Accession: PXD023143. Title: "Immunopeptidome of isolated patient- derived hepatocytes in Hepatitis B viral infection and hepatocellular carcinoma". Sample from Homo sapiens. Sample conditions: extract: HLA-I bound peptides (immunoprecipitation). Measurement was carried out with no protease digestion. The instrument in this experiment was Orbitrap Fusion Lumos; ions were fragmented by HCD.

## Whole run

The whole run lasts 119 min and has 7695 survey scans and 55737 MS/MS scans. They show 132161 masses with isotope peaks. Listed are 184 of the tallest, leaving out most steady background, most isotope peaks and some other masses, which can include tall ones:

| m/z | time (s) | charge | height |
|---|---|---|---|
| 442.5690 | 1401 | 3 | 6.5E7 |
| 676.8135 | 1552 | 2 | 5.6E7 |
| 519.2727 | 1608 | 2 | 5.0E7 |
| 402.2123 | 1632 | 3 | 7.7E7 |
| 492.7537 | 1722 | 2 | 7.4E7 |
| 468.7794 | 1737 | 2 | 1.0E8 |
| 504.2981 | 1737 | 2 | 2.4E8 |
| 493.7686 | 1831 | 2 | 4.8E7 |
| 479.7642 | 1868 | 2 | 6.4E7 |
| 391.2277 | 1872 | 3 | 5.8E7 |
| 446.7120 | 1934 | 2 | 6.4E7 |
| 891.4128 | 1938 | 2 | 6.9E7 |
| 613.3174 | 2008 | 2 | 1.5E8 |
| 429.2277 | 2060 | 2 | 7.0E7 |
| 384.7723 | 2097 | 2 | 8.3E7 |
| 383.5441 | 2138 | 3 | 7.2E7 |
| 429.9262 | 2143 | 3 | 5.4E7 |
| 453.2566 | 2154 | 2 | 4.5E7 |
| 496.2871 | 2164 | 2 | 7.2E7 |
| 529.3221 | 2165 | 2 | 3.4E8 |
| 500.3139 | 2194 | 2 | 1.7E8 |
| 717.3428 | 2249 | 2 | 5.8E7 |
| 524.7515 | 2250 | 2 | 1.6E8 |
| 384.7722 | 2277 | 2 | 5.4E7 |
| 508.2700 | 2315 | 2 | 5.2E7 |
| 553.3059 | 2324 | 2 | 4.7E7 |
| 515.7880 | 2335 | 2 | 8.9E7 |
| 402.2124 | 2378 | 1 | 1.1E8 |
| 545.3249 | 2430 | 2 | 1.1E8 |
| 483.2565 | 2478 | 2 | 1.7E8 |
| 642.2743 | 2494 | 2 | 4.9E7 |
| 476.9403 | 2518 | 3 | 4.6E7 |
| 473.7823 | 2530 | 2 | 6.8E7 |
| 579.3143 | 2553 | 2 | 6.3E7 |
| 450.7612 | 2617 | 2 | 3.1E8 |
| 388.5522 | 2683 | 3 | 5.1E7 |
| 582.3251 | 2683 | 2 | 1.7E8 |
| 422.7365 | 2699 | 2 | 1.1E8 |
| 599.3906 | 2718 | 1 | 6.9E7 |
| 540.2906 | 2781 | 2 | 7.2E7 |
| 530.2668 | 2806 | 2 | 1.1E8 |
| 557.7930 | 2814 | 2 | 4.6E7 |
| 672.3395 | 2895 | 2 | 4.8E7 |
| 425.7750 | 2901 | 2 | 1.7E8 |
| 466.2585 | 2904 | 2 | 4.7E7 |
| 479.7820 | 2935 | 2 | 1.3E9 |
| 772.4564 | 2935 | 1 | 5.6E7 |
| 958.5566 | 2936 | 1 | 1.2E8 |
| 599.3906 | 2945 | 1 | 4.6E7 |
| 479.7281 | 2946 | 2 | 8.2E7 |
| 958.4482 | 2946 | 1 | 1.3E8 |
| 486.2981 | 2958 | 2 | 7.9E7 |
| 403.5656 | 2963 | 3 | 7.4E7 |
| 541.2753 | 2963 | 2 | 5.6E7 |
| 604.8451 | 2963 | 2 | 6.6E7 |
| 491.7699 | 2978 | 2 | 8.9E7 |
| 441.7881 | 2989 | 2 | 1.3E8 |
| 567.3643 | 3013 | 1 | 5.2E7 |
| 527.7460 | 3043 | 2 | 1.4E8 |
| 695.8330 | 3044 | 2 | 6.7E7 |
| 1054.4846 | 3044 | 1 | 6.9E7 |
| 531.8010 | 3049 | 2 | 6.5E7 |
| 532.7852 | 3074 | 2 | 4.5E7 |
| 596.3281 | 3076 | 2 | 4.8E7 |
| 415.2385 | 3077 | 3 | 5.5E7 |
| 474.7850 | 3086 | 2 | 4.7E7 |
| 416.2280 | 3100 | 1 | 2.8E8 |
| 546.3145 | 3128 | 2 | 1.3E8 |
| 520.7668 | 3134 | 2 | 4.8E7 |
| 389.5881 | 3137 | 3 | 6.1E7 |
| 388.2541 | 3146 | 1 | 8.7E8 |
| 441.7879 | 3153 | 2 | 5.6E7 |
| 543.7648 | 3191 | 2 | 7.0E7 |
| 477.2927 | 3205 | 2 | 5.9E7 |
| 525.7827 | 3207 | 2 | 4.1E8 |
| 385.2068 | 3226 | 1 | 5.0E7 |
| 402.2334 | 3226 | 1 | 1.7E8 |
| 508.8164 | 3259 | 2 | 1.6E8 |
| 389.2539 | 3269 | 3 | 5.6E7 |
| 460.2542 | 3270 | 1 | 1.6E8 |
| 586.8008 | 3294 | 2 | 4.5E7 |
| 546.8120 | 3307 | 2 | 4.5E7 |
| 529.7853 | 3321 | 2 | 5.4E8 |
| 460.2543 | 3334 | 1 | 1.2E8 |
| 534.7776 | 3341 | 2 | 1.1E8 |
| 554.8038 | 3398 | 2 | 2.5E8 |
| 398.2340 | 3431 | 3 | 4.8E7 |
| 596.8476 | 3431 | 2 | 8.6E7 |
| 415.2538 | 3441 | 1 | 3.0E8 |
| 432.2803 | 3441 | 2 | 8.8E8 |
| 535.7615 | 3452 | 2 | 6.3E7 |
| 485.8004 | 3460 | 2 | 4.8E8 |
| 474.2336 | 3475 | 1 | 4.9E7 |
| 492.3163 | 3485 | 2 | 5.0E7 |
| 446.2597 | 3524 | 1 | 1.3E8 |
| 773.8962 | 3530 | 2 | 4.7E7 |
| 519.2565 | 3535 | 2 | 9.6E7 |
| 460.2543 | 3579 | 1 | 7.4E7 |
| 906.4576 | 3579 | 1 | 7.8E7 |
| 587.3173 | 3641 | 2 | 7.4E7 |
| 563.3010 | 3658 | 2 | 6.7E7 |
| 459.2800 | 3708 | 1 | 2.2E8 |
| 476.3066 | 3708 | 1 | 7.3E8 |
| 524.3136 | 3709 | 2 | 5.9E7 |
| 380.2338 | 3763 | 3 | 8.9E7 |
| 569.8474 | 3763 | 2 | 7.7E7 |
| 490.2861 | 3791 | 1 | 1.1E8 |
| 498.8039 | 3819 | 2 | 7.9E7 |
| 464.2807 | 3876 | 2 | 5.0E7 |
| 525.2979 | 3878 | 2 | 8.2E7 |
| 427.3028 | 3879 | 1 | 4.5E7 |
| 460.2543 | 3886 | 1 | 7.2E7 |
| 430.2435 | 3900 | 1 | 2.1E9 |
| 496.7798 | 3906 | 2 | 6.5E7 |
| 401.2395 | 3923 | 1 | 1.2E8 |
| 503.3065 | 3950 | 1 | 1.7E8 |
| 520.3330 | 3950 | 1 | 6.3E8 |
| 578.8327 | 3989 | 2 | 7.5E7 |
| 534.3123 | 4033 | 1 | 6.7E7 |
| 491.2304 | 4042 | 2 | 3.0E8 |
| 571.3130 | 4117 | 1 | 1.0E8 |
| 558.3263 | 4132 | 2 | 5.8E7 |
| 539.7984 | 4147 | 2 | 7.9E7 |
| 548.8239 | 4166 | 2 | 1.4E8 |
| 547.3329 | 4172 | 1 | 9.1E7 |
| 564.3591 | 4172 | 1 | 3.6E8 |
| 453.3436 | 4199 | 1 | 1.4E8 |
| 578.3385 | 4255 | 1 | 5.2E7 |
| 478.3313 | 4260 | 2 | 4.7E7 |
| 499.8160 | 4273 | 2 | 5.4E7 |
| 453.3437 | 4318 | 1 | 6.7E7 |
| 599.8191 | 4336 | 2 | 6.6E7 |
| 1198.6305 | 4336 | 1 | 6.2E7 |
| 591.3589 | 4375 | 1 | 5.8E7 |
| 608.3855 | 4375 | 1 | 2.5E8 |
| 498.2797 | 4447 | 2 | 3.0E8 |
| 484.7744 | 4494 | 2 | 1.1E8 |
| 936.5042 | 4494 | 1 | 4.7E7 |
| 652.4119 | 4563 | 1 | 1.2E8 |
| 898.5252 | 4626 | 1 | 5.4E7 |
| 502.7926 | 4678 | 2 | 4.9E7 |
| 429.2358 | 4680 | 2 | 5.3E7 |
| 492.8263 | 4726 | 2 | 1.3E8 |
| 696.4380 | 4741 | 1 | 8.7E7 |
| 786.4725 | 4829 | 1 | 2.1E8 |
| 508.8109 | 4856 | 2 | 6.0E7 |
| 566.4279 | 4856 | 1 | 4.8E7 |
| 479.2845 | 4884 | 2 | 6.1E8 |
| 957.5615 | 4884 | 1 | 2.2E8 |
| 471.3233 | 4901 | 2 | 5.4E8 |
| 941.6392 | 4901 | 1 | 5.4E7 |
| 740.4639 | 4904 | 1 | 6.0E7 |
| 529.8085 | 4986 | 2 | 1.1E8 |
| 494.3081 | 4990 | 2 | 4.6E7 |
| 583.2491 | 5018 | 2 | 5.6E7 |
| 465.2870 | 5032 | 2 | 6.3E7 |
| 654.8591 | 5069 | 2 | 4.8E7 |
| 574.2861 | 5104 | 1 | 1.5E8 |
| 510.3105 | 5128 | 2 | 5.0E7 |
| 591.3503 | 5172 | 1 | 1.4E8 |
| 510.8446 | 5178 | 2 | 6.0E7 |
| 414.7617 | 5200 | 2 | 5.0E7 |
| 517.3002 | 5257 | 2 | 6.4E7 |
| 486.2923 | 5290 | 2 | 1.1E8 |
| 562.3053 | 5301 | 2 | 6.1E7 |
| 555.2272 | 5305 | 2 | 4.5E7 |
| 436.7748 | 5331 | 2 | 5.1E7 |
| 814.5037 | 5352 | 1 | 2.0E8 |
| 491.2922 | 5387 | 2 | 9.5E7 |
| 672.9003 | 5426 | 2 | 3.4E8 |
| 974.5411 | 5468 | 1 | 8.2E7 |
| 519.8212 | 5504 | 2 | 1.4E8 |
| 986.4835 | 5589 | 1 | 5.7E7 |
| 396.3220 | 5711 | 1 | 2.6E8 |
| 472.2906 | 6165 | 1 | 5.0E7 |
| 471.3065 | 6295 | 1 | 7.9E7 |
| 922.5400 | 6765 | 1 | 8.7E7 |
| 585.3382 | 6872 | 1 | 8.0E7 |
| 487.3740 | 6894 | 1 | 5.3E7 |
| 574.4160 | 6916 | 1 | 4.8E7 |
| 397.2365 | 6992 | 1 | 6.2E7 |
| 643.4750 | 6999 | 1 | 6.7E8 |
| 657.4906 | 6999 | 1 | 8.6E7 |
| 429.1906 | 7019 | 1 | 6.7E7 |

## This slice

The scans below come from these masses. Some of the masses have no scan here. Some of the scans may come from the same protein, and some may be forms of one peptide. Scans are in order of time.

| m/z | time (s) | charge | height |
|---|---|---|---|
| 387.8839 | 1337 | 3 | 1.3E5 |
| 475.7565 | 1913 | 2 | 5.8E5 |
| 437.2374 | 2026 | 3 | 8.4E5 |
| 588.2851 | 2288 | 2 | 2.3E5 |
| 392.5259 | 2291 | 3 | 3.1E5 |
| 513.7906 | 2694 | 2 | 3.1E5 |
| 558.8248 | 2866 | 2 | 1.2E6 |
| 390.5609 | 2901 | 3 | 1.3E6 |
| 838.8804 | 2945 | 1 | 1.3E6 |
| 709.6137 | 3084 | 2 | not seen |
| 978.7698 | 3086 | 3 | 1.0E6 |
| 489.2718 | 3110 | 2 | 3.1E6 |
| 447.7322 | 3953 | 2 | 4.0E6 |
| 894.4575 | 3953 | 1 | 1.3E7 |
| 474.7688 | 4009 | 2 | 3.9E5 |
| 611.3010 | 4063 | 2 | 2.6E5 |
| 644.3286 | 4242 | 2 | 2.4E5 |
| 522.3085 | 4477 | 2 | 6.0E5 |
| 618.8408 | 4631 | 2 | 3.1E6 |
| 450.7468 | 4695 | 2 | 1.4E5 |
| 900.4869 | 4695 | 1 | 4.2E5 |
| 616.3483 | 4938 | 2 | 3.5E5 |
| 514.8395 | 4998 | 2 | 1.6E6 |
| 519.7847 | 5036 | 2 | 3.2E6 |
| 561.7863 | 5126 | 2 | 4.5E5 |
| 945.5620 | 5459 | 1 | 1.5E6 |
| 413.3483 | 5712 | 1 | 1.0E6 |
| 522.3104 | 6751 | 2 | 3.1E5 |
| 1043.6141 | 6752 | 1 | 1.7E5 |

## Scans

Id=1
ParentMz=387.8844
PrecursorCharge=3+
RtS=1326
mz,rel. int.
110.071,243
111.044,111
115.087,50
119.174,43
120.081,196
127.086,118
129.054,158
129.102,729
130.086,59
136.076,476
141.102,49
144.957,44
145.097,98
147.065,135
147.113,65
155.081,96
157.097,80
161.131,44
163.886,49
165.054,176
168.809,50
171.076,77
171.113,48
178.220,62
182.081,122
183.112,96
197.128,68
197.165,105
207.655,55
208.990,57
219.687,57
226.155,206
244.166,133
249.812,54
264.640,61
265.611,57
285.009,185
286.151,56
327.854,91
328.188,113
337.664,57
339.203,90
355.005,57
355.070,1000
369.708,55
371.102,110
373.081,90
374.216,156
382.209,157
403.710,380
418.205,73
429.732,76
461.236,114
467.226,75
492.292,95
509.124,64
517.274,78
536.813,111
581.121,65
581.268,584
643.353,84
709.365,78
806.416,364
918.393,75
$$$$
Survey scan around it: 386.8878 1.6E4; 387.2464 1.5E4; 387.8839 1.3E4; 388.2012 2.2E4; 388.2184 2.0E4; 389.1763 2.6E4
Ion assignments: 182.08 = y1; 467.23 = y3; 581.27 = y4; 709.37 = y5; 806.42 = y6; 403.71 = y6^2; 517.27 = y8^2; 339.20 = b3-NH3; 382.21 = precursor-NH3^3; 136.08 = Y immonium
Candidate: KINPKNREY (very strong)

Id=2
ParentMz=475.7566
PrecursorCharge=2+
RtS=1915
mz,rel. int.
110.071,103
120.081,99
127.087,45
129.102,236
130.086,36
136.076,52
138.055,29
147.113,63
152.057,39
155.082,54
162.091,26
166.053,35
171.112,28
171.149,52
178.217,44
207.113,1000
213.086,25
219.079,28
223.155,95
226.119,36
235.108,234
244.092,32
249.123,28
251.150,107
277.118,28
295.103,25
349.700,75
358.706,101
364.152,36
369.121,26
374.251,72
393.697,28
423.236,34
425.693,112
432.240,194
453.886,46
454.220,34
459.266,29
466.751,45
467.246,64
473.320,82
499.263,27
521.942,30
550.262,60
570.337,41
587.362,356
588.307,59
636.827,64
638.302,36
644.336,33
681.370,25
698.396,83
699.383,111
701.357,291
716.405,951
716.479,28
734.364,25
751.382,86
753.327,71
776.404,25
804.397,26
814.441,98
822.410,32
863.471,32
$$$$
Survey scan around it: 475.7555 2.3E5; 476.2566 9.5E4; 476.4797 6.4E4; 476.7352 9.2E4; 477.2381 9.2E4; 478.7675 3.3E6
Ion assignments: 147.11 = y1; 374.25 = y3; 473.32 = y4; 587.36 = y5; 716.41 = y6; 358.71 = y6^2; 863.47 = y7; 432.24 = y7^2; 235.11 = b2; 364.15 = b3; 804.40 = b7; 129.10 = y1-H2O; 130.09 = y1-NH3; 570.34 = y5-NH3; 698.40 = y6-H2O; 699.38 = y6-NH3; 349.70 = y6-H2O^2; 423.24 = y7-H2O^2; 393.70 = b7-H2O^2; 207.11 = a2; 776.40 = a7; 466.75 = precursor-H2O^2; 467.25 = precursor-NH3^2; 244.09 = internal EN; 249.12 = internal FE-CO; 277.12 = internal FE; 499.26 = internal ENVR; 120.08 = F immonium
Candidate: SFENVRAK (very strong)

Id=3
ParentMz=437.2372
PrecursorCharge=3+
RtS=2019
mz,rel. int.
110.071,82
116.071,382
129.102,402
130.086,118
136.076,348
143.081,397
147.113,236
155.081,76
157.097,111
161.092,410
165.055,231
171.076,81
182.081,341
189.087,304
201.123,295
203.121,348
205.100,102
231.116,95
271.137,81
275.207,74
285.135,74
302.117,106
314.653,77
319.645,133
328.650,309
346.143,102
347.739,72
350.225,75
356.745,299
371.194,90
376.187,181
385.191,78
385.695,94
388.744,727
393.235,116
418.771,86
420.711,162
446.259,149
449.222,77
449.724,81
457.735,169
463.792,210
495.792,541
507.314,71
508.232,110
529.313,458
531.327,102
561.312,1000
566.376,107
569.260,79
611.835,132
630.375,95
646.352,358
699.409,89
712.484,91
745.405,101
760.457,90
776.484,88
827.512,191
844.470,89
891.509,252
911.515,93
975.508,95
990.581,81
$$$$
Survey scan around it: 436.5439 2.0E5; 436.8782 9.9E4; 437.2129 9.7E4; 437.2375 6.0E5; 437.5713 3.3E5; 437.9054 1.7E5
Ion assignments: 147.11 = y1; 275.21 = y2; 776.48 = y6; 388.74 = y6^2; 891.51 = y7; 446.26 = y7^2; 990.58 = y8; 495.79 = y8^2; 561.31 = y9^2; 611.84 = y10^2; 189.09 = b2; 129.10 = y1-H2O; 130.09 = y1-NH3; 712.48 = y6-CH4SO; 356.75 = y6-CH4SO^2; 827.51 = y7-CH4SO; 463.79 = y8-CH4SO^2; 529.31 = y9-CH4SO^2; 171.08 = b2-H2O; 302.12 = b3-H2O; 161.09 = a2; 346.14 = internal MVD
Candidate: STMVDVRVM(ox)KK (very strong)

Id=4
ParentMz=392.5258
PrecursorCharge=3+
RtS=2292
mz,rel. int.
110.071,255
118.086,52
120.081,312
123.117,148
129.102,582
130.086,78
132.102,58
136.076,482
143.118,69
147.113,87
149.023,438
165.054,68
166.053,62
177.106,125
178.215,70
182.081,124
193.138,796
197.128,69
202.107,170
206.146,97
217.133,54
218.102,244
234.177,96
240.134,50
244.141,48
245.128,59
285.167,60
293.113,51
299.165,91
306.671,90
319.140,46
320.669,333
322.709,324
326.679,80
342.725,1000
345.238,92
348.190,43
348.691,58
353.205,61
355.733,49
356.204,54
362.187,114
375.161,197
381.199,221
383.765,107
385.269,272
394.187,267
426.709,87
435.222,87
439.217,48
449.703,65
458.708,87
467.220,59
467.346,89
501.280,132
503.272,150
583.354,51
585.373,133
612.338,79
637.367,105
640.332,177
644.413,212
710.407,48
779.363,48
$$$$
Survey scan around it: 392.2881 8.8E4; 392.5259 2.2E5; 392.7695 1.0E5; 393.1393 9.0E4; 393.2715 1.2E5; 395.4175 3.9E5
Ion assignments: 132.10 = y1; 285.17 = b2; 356.20 = b3; 503.27 = b4; 640.33 = b5; 320.67 = b5^2; 394.19 = b6^2; 458.71 = b7^2; 449.70 = b7-H2O^2; 612.34 = a5; 110.07 = H immonium; 120.08 = F immonium
Candidate: RQAFHM(ox)EQL (very strong)

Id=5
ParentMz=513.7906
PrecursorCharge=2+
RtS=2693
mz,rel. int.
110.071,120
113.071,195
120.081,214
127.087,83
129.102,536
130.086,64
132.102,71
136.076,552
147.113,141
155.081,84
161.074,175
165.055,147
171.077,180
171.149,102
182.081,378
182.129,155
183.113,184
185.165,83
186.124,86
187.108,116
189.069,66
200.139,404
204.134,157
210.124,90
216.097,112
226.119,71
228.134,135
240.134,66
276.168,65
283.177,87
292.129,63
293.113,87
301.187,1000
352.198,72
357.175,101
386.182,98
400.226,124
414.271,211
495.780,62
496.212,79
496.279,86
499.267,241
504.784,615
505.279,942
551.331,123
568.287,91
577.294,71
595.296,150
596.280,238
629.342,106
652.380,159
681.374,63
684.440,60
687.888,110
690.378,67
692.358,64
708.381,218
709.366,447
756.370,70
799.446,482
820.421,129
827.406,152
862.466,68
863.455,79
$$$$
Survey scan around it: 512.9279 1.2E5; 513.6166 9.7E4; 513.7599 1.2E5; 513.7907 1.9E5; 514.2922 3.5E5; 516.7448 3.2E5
Ion assignments: 147.11 = y1; 204.13 = y2; 301.19 = y3; 414.27 = y4; 551.33 = y5; 276.17 = y5^2; 652.38 = y6; 799.45 = y7; 400.23 = y7^2; 228.13 = b2; 129.10 = y1-H2O; 130.09 = y1-NH3; 186.12 = y2-H2O; 187.11 = y2-NH3; 283.18 = y3-H2O; 210.12 = b2-H2O; 595.30 = b5-H2O; 596.28 = b5-NH3; 708.38 = b6-H2O; 709.37 = b6-NH3; 200.14 = a2; 504.78 = precursor-H2O^2; 505.28 = precursor-NH3^2; 127.09 = internal PG-CO; 155.08 = internal PG; 352.20 = internal THL; 386.18 = internal FTH; 499.27 = internal FTHL; 110.07 = H immonium; 120.08 = F immonium
Candidate: QVFTHLPGK (very strong)

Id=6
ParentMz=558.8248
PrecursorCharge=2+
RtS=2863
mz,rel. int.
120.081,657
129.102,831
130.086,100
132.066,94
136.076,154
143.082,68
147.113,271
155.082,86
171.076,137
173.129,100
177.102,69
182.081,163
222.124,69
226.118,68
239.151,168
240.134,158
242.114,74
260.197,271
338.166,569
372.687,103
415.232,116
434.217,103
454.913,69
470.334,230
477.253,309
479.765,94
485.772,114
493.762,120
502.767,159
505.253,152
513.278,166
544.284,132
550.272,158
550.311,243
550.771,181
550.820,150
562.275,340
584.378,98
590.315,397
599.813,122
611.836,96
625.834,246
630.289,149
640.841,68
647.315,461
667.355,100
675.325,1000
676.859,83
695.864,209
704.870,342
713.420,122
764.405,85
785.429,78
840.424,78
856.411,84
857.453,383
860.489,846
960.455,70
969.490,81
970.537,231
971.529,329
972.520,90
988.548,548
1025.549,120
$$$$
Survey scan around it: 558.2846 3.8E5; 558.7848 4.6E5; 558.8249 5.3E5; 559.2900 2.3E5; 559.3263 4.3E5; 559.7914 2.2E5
Ion assignments: 147.11 = y1; 260.20 = y2; 470.33 = y4; 584.38 = y5; 713.42 = y6; 860.49 = y7; 988.55 = y8; 647.32 = b5; 372.69 = b6^2; 857.45 = b7; 970.54 = b8; 485.77 = b8^2; 129.10 = y1-H2O; 130.09 = y1-NH3; 971.53 = y8-NH3; 239.15 = b2-H2O; 240.13 = b2-NH3; 630.29 = b5-NH3; 840.42 = b7-NH3; 550.31 = precursor-NH3^2; 120.08 = F immonium
Candidate: KQFENPIIK (very strong)

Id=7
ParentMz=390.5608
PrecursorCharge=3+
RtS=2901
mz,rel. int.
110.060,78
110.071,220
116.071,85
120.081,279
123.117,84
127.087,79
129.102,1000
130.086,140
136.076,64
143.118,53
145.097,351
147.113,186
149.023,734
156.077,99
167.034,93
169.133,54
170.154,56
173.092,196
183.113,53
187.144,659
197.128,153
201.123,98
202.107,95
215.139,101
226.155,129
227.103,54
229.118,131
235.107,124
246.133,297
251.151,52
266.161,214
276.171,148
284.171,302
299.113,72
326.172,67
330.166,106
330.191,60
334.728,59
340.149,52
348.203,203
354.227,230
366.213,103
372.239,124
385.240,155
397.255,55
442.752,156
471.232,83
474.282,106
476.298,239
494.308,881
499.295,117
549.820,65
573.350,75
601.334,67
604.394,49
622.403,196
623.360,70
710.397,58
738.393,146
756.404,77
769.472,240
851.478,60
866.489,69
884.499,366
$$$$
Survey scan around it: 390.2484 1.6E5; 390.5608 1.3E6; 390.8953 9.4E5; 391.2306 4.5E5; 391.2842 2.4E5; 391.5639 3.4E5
Ion assignments: 147.11 = y1; 284.17 = y2; 397.26 = y3; 494.31 = y4; 622.40 = y5; 769.47 = y6; 385.24 = y6^2; 884.50 = y7; 442.75 = y7^2; 499.30 = y8^2; 549.82 = y9^2; 173.09 = b2; 129.10 = y1-H2O; 130.09 = y1-NH3; 266.16 = y2-H2O; 476.30 = y4-H2O; 866.49 = y7-H2O; 145.10 = a2; 330.17 = internal TLD; 348.20 = internal PLH; 110.07 = H immonium; 120.08 = F immonium
Candidate: ATLDFKPLHK (very strong)

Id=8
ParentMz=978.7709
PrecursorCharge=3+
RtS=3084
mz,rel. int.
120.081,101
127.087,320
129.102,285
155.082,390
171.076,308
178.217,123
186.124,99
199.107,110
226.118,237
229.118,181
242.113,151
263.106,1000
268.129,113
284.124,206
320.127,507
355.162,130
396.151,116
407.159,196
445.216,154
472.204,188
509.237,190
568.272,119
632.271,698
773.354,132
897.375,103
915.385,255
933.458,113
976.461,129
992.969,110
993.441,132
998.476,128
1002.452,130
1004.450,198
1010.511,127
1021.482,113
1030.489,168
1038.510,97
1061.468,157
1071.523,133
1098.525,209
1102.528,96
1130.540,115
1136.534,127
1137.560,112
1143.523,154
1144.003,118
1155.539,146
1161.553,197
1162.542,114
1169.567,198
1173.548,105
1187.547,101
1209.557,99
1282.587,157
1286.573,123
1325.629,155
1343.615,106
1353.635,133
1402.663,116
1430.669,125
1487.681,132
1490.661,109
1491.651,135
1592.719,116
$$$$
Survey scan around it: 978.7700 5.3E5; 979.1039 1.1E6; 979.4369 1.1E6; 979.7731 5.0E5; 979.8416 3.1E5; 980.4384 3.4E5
Ion assignments: nothing assigned
Candidate: unassigned

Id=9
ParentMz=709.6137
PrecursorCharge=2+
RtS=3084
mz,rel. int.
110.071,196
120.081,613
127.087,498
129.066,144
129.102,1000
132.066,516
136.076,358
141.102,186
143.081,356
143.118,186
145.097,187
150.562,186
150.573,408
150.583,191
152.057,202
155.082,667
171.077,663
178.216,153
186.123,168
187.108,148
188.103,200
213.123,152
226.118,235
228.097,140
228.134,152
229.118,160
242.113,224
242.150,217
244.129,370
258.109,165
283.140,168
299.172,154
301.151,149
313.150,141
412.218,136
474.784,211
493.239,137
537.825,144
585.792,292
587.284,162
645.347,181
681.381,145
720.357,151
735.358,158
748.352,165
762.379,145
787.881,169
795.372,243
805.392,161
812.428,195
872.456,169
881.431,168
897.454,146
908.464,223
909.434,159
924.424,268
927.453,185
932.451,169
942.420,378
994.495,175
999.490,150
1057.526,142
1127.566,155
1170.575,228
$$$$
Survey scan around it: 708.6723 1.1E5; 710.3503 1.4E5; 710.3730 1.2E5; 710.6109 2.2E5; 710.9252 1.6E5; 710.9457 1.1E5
Ion assignments: nothing assigned
Candidate: no peptide assigned

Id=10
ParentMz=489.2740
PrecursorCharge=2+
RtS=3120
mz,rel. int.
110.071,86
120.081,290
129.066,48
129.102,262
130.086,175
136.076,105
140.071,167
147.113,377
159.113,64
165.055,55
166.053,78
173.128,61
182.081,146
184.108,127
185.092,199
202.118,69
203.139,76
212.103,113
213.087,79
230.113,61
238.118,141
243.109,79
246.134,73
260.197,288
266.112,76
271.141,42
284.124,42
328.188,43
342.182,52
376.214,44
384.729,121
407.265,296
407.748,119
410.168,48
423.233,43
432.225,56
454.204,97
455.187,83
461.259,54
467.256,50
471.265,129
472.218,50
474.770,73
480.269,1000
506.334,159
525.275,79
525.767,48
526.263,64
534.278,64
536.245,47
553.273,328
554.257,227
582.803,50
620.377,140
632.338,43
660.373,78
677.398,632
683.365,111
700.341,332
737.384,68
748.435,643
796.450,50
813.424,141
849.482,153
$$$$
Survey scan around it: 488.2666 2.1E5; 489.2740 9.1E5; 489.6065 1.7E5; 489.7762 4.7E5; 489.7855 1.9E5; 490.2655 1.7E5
Ion assignments: 147.11 = y1; 260.20 = y2; 407.27 = y3; 506.33 = y4; 620.38 = y5; 677.40 = y6; 748.44 = y7; 849.48 = y8; 230.11 = b2; 472.22 = b5; 129.10 = y1-H2O; 130.09 = y1-NH3; 660.37 = y6-NH3; 212.10 = b2-H2O; 213.09 = b2-NH3; 284.12 = b3-NH3; 454.20 = b5-H2O; 455.19 = b5-NH3; 553.27 = b6-H2O; 554.26 = b6-NH3; 700.34 = b7-H2O; 813.42 = b8-H2O; 202.12 = a2; 480.27 = precursor-H2O^2; 129.07 = internal AG; 243.11 = internal AGN; 271.14 = internal GNV; 120.08 = F immonium
Candidate: QTAGNVFLK (very strong)

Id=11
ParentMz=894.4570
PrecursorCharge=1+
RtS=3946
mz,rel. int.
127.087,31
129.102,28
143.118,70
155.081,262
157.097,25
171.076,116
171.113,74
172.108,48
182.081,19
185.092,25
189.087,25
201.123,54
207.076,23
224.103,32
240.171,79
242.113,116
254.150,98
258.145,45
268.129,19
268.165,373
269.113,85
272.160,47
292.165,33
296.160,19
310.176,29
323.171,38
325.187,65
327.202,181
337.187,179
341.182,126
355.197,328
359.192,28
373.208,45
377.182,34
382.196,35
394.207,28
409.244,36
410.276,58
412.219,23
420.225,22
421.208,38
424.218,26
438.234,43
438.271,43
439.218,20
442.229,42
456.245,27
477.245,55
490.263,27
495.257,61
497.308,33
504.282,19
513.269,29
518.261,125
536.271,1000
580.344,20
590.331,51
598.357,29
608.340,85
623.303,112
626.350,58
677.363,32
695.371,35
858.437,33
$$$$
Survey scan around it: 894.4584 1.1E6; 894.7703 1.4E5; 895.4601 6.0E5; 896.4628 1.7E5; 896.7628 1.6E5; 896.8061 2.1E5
Ion assignments: 182.08 = y1; 269.11 = y2; 382.20 = y3; 439.22 = y4; 536.27 = y5; 623.30 = y6; 171.11 = b2; 272.16 = b3; 359.19 = b4; 456.25 = b5; 513.27 = b6; 626.35 = b7; 421.21 = y4-H2O; 518.26 = y5-H2O; 341.18 = b4-H2O; 438.23 = b5-H2O; 495.26 = b6-H2O; 608.34 = b7-H2O; 695.37 = b8-H2O; 143.12 = a2; 598.36 = a7; 127.09 = internal PG-CO; 155.08 = internal PG; 157.10 = internal SP-CO; 171.08 = internal TS-H2O; 185.09 = internal SP; 189.09 = internal TS; 201.12 = internal LS; 224.10 = internal SPG-H2O; 242.11 = internal SPG; 258.15 = internal GLS; 268.17 = internal PGL; 355.20 = internal SPGL
Candidate: GLTSPGLSY (very strong)

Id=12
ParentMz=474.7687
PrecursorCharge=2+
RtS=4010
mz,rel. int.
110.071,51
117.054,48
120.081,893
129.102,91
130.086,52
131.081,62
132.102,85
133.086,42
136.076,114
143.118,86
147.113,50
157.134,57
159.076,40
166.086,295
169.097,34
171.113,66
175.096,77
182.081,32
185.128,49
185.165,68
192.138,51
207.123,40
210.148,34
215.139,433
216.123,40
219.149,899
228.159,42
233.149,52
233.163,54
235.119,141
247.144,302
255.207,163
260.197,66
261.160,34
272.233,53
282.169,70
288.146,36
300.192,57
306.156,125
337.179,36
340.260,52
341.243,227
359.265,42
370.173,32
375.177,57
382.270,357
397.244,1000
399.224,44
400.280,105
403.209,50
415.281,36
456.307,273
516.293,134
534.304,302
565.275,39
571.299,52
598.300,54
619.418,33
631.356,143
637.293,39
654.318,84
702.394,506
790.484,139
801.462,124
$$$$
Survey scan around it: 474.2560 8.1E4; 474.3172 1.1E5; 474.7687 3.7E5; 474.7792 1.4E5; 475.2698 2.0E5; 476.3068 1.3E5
Ion assignments: 132.10 = y1; 300.19 = y3; 397.24 = y4; 534.30 = y5; 631.36 = y6; 702.39 = y7; 801.46 = y8; 247.14 = b2; 185.13 = y2-H2O; 219.15 = a2; 143.12 = internal VA-CO; 169.10 = internal AP; 171.11 = internal VA; 207.12 = internal PH-CO; 235.12 = internal PH; 306.16 = internal APH; 403.21 = internal APHP; 110.07 = H immonium; 120.08 = F immonium
Candidate: FVAPHPPAL (very strong)

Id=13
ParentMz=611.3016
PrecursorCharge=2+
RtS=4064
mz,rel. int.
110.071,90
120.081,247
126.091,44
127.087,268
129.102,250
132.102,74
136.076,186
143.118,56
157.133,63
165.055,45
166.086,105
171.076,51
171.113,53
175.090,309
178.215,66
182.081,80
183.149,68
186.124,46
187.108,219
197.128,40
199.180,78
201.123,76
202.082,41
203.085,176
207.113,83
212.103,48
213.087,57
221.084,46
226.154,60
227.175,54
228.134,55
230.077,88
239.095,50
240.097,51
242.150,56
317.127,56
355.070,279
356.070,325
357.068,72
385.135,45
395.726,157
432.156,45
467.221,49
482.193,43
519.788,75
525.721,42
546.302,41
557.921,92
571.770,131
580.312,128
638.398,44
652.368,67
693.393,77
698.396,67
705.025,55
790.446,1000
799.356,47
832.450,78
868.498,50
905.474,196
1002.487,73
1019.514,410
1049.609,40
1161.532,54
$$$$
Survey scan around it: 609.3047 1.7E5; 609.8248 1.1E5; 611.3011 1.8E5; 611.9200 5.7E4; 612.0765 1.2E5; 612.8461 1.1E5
Ion assignments: 182.08 = y1; 467.22 = y3; 580.31 = y4; 693.39 = y5; 790.45 = y6; 395.73 = y6^2; 905.47 = y7; 1019.51 = y8; 203.09 = b2; 317.13 = b3; 432.16 = b4; 1002.49 = y8-NH3; 175.09 = a2; 199.18 = internal LL-CO; 202.08 = internal ND-CO; 213.09 = internal DP; 227.18 = internal LL; 230.08 = internal ND; 136.08 = Y immonium
Candidate: AMNDPLLERY (very strong)

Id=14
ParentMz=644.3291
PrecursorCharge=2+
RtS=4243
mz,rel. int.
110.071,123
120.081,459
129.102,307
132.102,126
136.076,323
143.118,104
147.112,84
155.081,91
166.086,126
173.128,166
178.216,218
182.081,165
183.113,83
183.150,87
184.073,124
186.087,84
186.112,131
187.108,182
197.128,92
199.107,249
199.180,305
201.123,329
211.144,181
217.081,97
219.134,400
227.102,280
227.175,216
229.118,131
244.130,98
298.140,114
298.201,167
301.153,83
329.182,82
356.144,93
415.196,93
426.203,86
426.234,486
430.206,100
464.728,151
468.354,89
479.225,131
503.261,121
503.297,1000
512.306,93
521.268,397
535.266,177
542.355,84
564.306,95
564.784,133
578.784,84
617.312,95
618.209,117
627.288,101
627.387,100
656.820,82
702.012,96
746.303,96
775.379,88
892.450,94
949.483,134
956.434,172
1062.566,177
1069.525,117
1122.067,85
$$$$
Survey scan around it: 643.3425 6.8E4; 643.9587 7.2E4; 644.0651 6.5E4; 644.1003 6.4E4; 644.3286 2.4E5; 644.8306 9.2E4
Ion assignments: 132.10 = y1; 219.13 = y2; 542.36 = y5; 227.10 = b2; 356.14 = b3; 618.21 = b5; 746.30 = b6; 956.43 = b8; 1069.53 = b9; 535.27 = b9^2; 578.78 = b10^2; 201.12 = y2-H2O; 199.11 = a2
Candidate: PEEM(ox)DKPLISL (very strong)

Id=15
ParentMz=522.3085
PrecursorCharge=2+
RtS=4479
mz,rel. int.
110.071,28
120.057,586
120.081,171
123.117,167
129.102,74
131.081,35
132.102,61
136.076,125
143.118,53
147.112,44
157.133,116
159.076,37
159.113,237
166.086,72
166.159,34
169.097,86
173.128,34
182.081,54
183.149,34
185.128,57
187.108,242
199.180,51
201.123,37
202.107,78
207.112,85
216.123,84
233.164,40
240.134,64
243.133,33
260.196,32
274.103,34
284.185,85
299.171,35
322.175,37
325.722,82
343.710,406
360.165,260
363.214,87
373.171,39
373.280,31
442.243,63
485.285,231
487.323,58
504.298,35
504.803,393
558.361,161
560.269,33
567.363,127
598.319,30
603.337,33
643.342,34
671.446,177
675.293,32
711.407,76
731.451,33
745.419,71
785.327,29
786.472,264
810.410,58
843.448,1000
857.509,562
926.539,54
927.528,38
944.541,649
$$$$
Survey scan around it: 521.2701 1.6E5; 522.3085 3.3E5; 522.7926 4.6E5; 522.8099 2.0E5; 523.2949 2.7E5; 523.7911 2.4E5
Ion assignments: 147.11 = y1; 260.20 = y2; 373.28 = y3; 487.32 = y4; 558.36 = y5; 671.45 = y6; 786.47 = y7; 857.51 = y8; 944.54 = y9; 187.11 = b2; 373.17 = b4; 129.10 = y1-H2O; 926.54 = y9-H2O; 169.10 = b2-H2O; 240.13 = b3-H2O; 159.11 = a2; 274.10 = internal SAD; 299.17 = internal LAN
Candidate: VSADLANLLK (very strong)

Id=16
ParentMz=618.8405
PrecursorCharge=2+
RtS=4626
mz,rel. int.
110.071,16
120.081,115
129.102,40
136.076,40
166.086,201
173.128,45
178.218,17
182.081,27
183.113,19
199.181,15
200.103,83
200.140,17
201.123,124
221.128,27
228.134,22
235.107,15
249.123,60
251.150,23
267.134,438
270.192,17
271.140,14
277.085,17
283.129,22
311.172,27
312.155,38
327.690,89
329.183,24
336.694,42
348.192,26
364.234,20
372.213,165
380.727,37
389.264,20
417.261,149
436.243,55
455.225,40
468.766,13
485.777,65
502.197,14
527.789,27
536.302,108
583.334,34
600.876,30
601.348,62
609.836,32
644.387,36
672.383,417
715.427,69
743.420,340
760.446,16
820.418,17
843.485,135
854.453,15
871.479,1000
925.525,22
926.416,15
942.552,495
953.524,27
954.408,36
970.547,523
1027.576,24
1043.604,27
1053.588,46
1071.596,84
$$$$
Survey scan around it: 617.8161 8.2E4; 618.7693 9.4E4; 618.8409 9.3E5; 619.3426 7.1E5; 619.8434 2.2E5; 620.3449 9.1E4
Ion assignments: 166.09 = y1; 267.13 = y2; 820.42 = y8; 270.19 = b2; 417.26 = b3; 601.35 = b5; 672.38 = b6; 336.69 = b6^2; 743.42 = b7; 372.21 = b7^2; 871.48 = b8; 436.24 = b8^2; 970.55 = b9; 485.78 = b9^2; 1071.60 = b10; 536.30 = b10^2; 249.12 = y2-H2O; 348.19 = y3-H2O; 583.33 = b5-H2O; 327.69 = b6-H2O^2; 854.45 = b8-NH3; 953.52 = b9-NH3; 1053.59 = b10-H2O; 527.79 = b10-NH3^2; 389.26 = a3; 644.39 = a6; 715.43 = a7; 843.49 = a8; 942.55 = a9; 1043.60 = a10; 609.84 = precursor-H2O^2; 173.13 = internal VT-CO; 183.11 = internal VT-H2O; 200.10 = internal AQ; 200.14 = internal QV-CO; 201.12 = internal VT; 228.13 = internal QV; 271.14 = internal AAQ; 311.17 = internal QVT-H2O; 329.18 = internal QVT; 455.23 = internal PSAAQ; 120.08 = F immonium
Candidate: RLFPSAAQVTF (very strong)

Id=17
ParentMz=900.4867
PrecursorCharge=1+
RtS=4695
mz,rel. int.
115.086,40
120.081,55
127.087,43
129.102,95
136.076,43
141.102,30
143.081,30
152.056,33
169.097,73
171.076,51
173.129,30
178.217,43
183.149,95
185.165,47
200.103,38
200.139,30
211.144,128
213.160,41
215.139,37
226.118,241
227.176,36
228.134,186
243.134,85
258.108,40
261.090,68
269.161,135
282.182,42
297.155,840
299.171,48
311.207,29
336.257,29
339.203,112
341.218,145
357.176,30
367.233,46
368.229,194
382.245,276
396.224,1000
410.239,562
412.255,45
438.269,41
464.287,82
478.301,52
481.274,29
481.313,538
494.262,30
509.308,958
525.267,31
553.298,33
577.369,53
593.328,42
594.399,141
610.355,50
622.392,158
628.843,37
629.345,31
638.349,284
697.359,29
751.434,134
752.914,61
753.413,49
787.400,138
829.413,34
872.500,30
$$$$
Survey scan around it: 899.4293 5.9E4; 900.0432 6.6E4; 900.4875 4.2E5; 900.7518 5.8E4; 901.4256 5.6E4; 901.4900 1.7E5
Ion assignments: 787.40 = y8; 211.14 = b2; 282.18 = b3; 339.20 = b4; 410.24 = b5; 509.31 = b6; 622.39 = b7; 751.43 = b8; 261.09 = y2-H2O; 183.15 = a2; 311.21 = a4; 382.25 = a5; 481.31 = a6; 594.40 = a7; 200.10 = internal AGA; 226.12 = internal PAG; 228.13 = internal GAV; 297.16 = internal PAGA; 299.17 = internal AGAV; 341.22 = internal GAVL; 396.22 = internal PAGAV
Candidate: IPAGAVLEM (very strong)

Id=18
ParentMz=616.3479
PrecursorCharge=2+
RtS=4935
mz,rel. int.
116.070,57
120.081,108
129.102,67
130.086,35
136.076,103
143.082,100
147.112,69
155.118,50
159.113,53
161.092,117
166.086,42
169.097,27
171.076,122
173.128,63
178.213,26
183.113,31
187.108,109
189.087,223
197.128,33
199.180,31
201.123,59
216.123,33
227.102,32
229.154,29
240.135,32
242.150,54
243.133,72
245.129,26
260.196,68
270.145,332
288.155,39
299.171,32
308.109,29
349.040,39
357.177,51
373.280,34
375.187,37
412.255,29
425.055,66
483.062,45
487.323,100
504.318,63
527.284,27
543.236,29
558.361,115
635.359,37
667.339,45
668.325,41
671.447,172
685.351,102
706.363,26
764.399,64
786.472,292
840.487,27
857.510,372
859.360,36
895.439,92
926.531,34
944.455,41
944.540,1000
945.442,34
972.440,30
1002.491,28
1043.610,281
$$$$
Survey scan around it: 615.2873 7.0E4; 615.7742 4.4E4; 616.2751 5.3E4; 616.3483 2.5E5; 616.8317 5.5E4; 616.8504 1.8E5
Against scan 15, this peptide measures about 188.08 Da heavier. Shared peaks include scan 15's y2, y3, y4, y5, y6, y7, y8 and y9. Shifted by that mass: scan 15's b2 to 375.19 (b4 here).
Ion assignments: 147.11 = y1; 260.20 = y2; 373.28 = y3; 487.32 = y4; 558.36 = y5; 671.45 = y6; 786.47 = y7; 857.51 = y8; 944.54 = y9; 1043.61 = y10; 189.09 = b2; 288.16 = b3; 375.19 = b4; 129.10 = y1-H2O; 130.09 = y1-NH3; 840.49 = y8-NH3; 926.53 = y9-H2O; 171.08 = b2-H2O; 270.15 = b3-H2O; 357.18 = b4-H2O; 543.24 = b6-H2O; 161.09 = a2; 159.11 = internal VS-CO; 169.10 = internal VS-H2O; 173.13 = internal TV-CO; 183.11 = internal TV-H2O; 187.11 = internal VS; 201.12 = internal TV; 299.17 = internal LAN; 412.26 = internal LANL
Candidate: STVSADLANLLK (very strong)

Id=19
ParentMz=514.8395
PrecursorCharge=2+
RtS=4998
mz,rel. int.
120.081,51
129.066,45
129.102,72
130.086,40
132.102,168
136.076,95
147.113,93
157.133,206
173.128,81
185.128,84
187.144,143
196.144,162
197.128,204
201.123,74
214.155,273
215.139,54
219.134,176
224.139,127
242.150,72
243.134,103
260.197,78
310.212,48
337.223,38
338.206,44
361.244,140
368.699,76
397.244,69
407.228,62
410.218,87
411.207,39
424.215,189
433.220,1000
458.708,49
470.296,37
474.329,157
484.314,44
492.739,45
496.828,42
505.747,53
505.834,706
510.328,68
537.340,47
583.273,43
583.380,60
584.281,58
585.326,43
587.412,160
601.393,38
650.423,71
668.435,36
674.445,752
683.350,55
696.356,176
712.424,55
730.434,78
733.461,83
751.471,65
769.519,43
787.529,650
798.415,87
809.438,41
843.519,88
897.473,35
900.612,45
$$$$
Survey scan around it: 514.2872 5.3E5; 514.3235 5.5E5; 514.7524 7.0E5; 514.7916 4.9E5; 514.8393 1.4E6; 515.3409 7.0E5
Ion assignments: nothing assigned
Candidate: no reliable match

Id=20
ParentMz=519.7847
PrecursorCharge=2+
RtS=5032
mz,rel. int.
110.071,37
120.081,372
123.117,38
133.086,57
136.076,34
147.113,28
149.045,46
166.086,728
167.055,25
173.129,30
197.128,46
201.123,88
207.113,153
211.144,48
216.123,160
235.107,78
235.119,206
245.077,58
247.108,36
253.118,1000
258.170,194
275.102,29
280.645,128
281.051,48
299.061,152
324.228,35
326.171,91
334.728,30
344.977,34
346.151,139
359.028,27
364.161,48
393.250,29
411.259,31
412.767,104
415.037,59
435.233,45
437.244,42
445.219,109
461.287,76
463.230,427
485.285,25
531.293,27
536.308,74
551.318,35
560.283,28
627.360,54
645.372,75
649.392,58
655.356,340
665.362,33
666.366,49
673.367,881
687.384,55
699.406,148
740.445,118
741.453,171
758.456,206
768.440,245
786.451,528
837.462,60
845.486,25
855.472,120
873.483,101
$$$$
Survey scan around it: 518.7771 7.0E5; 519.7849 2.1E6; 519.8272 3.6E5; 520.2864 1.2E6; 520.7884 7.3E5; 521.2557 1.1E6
Ion assignments: 166.09 = y1; 253.12 = y2; 235.12 = b2; 364.16 = b3; 463.23 = b4; 560.28 = b5; 280.65 = b5^2; 673.37 = b6; 786.45 = b7; 873.48 = b8; 437.24 = b8^2; 235.11 = y2-H2O; 346.15 = b3-H2O; 445.22 = b4-H2O; 655.36 = b6-H2O; 768.44 = b7-H2O; 855.47 = b8-H2O; 435.23 = a4; 645.37 = a6; 758.46 = a7; 845.49 = a8; 173.13 = internal IS-CO; 197.13 = internal VP; 201.12 = internal IS; 211.14 = internal PL; 324.23 = internal PLI; 326.17 = internal PEV; 411.26 = internal PLIS; 536.31 = internal PEVPL; 649.39 = internal PEVPLI; 110.07 = H immonium; 120.08 = F immonium
Candidate: HPEVPLISF (very strong)

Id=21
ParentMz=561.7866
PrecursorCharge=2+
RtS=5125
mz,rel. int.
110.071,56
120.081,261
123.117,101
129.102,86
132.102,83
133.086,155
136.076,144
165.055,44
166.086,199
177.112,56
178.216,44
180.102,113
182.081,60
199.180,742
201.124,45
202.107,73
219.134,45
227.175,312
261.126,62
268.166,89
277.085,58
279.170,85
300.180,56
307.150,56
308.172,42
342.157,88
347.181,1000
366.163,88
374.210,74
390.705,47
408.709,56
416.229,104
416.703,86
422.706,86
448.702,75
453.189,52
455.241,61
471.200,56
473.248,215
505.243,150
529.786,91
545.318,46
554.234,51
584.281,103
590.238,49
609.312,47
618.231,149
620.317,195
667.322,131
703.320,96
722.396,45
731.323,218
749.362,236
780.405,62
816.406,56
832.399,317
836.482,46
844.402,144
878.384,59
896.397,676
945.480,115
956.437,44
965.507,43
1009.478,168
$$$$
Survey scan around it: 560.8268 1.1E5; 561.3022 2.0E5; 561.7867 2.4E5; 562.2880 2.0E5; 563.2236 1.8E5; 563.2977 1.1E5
Ion assignments: 166.09 = y1; 279.17 = y2; 416.23 = y3; 473.25 = y4; 620.32 = y5; 749.36 = y6; 896.40 = y7; 448.70 = y7^2; 1009.48 = y8; 505.24 = y8^2; 227.18 = b2; 374.21 = b3; 844.40 = b7; 422.71 = b7^2; 455.24 = y4-H2O; 832.40 = y7-CH4SO; 878.38 = y7-H2O; 416.70 = y7-CH4SO^2; 945.48 = y8-CH4SO; 780.41 = b7-CH4SO; 199.18 = a2; 816.41 = a7; 529.79 = precursor-CH4SO^2; 261.13 = internal LM(ox); 277.09 = internal M(ox)E; 308.17 = internal GHL; 342.16 = internal FGH; 471.20 = internal EFGH; 110.07 = H immonium; 120.08 = F immonium
Candidate: ILM(ox)EFGHLF (very strong)

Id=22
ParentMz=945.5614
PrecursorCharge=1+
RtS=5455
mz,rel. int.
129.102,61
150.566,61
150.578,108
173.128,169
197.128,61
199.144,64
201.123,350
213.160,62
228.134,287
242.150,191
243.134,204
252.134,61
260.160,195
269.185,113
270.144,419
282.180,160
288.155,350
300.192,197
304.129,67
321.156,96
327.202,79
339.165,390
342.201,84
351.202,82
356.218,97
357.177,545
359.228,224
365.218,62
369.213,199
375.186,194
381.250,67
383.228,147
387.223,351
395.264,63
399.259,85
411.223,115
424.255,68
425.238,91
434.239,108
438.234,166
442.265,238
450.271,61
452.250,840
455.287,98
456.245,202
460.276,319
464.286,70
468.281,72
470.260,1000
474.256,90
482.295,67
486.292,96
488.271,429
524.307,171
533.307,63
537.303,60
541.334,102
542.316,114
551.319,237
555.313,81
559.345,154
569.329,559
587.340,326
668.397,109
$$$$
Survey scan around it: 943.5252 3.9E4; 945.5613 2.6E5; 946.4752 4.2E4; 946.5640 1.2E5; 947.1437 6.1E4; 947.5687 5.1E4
Ion assignments: 260.16 = y2; 359.23 = y3; 201.12 = b2; 288.16 = b3; 375.19 = b4; 488.27 = b5; 587.34 = b6; 242.15 = y2-H2O; 357.18 = b4-H2O; 470.26 = b5-H2O; 569.33 = b6-H2O; 668.40 = b7-H2O; 173.13 = a2; 460.28 = a5; 559.35 = a6; 282.18 = internal SLV-H2O; 300.19 = internal SLV; 327.20 = internal VVQ; 387.22 = internal SSLV; 399.26 = internal SLVV
Candidate: SLSSLVVQL (very strong)

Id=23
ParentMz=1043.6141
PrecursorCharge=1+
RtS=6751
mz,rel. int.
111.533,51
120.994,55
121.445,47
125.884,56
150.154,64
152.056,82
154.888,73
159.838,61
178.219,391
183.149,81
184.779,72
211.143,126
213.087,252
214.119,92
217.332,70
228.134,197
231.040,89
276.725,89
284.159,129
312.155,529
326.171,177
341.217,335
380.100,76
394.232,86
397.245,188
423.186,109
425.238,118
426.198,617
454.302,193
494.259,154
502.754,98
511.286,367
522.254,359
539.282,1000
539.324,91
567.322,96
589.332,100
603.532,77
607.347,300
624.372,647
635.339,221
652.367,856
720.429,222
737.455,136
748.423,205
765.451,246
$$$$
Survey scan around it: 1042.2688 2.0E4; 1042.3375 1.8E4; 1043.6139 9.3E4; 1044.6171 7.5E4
Ion assignments: 211.14 = b2; 326.17 = b3; 425.24 = b4; 539.28 = b5; 652.37 = b6; 765.45 = b7; 522.25 = b5-NH3; 635.34 = b6-NH3; 748.42 = b7-NH3; 183.15 = a2; 397.25 = a4; 511.29 = a5; 624.37 = a6; 737.46 = a7; 312.16 = internal PDV; 341.22 = internal NIL; 426.20 = internal PDVN; 454.30 = internal NILL
Candidate: LPDVNILLF (very strong)

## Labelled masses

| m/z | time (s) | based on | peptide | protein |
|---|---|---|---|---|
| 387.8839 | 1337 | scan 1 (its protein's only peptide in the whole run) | KINPKNREY | ZNF277 (rests on one peptide) |
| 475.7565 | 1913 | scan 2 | SFENVRAK | RAC1 (or a close relative) |
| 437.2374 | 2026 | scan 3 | STMVDVRVM(ox)KK | ATRX |
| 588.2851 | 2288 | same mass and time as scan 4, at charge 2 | RQAFHM(ox)EQL | SMARCC2 |
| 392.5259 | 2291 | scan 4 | RQAFHM(ox)EQL | SMARCC2 |
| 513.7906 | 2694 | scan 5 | QVFTHLPGK | EXOC6 |
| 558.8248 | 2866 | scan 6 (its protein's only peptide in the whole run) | KQFENPIIK | MKRN2 (rests on one peptide) |
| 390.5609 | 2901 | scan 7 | ATLDFKPLHK | UBAP1 |
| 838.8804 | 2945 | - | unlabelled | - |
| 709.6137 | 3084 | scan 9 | unlabelled | - |
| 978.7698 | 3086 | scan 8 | unlabelled | - |
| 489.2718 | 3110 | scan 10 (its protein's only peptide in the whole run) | QTAGNVFLK | UFM1 (rests on one peptide) |
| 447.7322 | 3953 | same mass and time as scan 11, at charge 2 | GLTSPGLSY | KRT8 (or a close relative) |
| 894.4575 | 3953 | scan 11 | GLTSPGLSY | KRT8 (or a close relative) |
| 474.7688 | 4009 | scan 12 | FVAPHPPAL | ERG |
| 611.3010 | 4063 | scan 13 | AMNDPLLERY | DHX15 |
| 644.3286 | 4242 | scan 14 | PEEM(ox)DKPLISL | STEAP3 |
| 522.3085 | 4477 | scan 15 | VSADLANLLK | CABIN1 |
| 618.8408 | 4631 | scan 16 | RLFPSAAQVTF | STEAP3 |
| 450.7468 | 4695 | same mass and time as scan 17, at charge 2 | IPAGAVLEM | TBXAS1 |
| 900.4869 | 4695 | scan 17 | IPAGAVLEM | TBXAS1 |
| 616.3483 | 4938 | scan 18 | STVSADLANLLK | CABIN1 |
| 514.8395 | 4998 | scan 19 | unlabelled | - |
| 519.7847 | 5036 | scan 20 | HPEVPLISF | ALDH8A1 |
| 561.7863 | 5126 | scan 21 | ILM(ox)EFGHLF | WSB1 |
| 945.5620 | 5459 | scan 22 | SLSSLVVQL | SMARCC2 |
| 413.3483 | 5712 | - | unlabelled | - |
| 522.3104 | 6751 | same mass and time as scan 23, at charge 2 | LPDVNILLF | ERG |
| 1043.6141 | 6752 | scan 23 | LPDVNILLF | ERG |

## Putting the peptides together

- Scans 4 and 22: 2 peptides of SWI/SNF complex subunit SMARCC2 (SMARCC2, Q8TAQ2). These scans cover residues 48-56 and 931-939 of its 1214 residues.
- Scans 12 and 23: 2 peptides of Transcriptional regulator ERG (ERG, P11308). These scans cover residues 152-160 and 430-438 of its 479 residues.
- Scans 14 and 16: 2 peptides of Metalloreductase STEAP3 (STEAP3, Q658P3). These scans cover residues 2-12 and 66-76 of its 488 residues.
- Scans 15 and 18: 2 peptides of Calcineurin-binding protein cabin-1 (CABIN1, Q9Y6J0). These scans cover residues 999-1010 of its 2220 residues.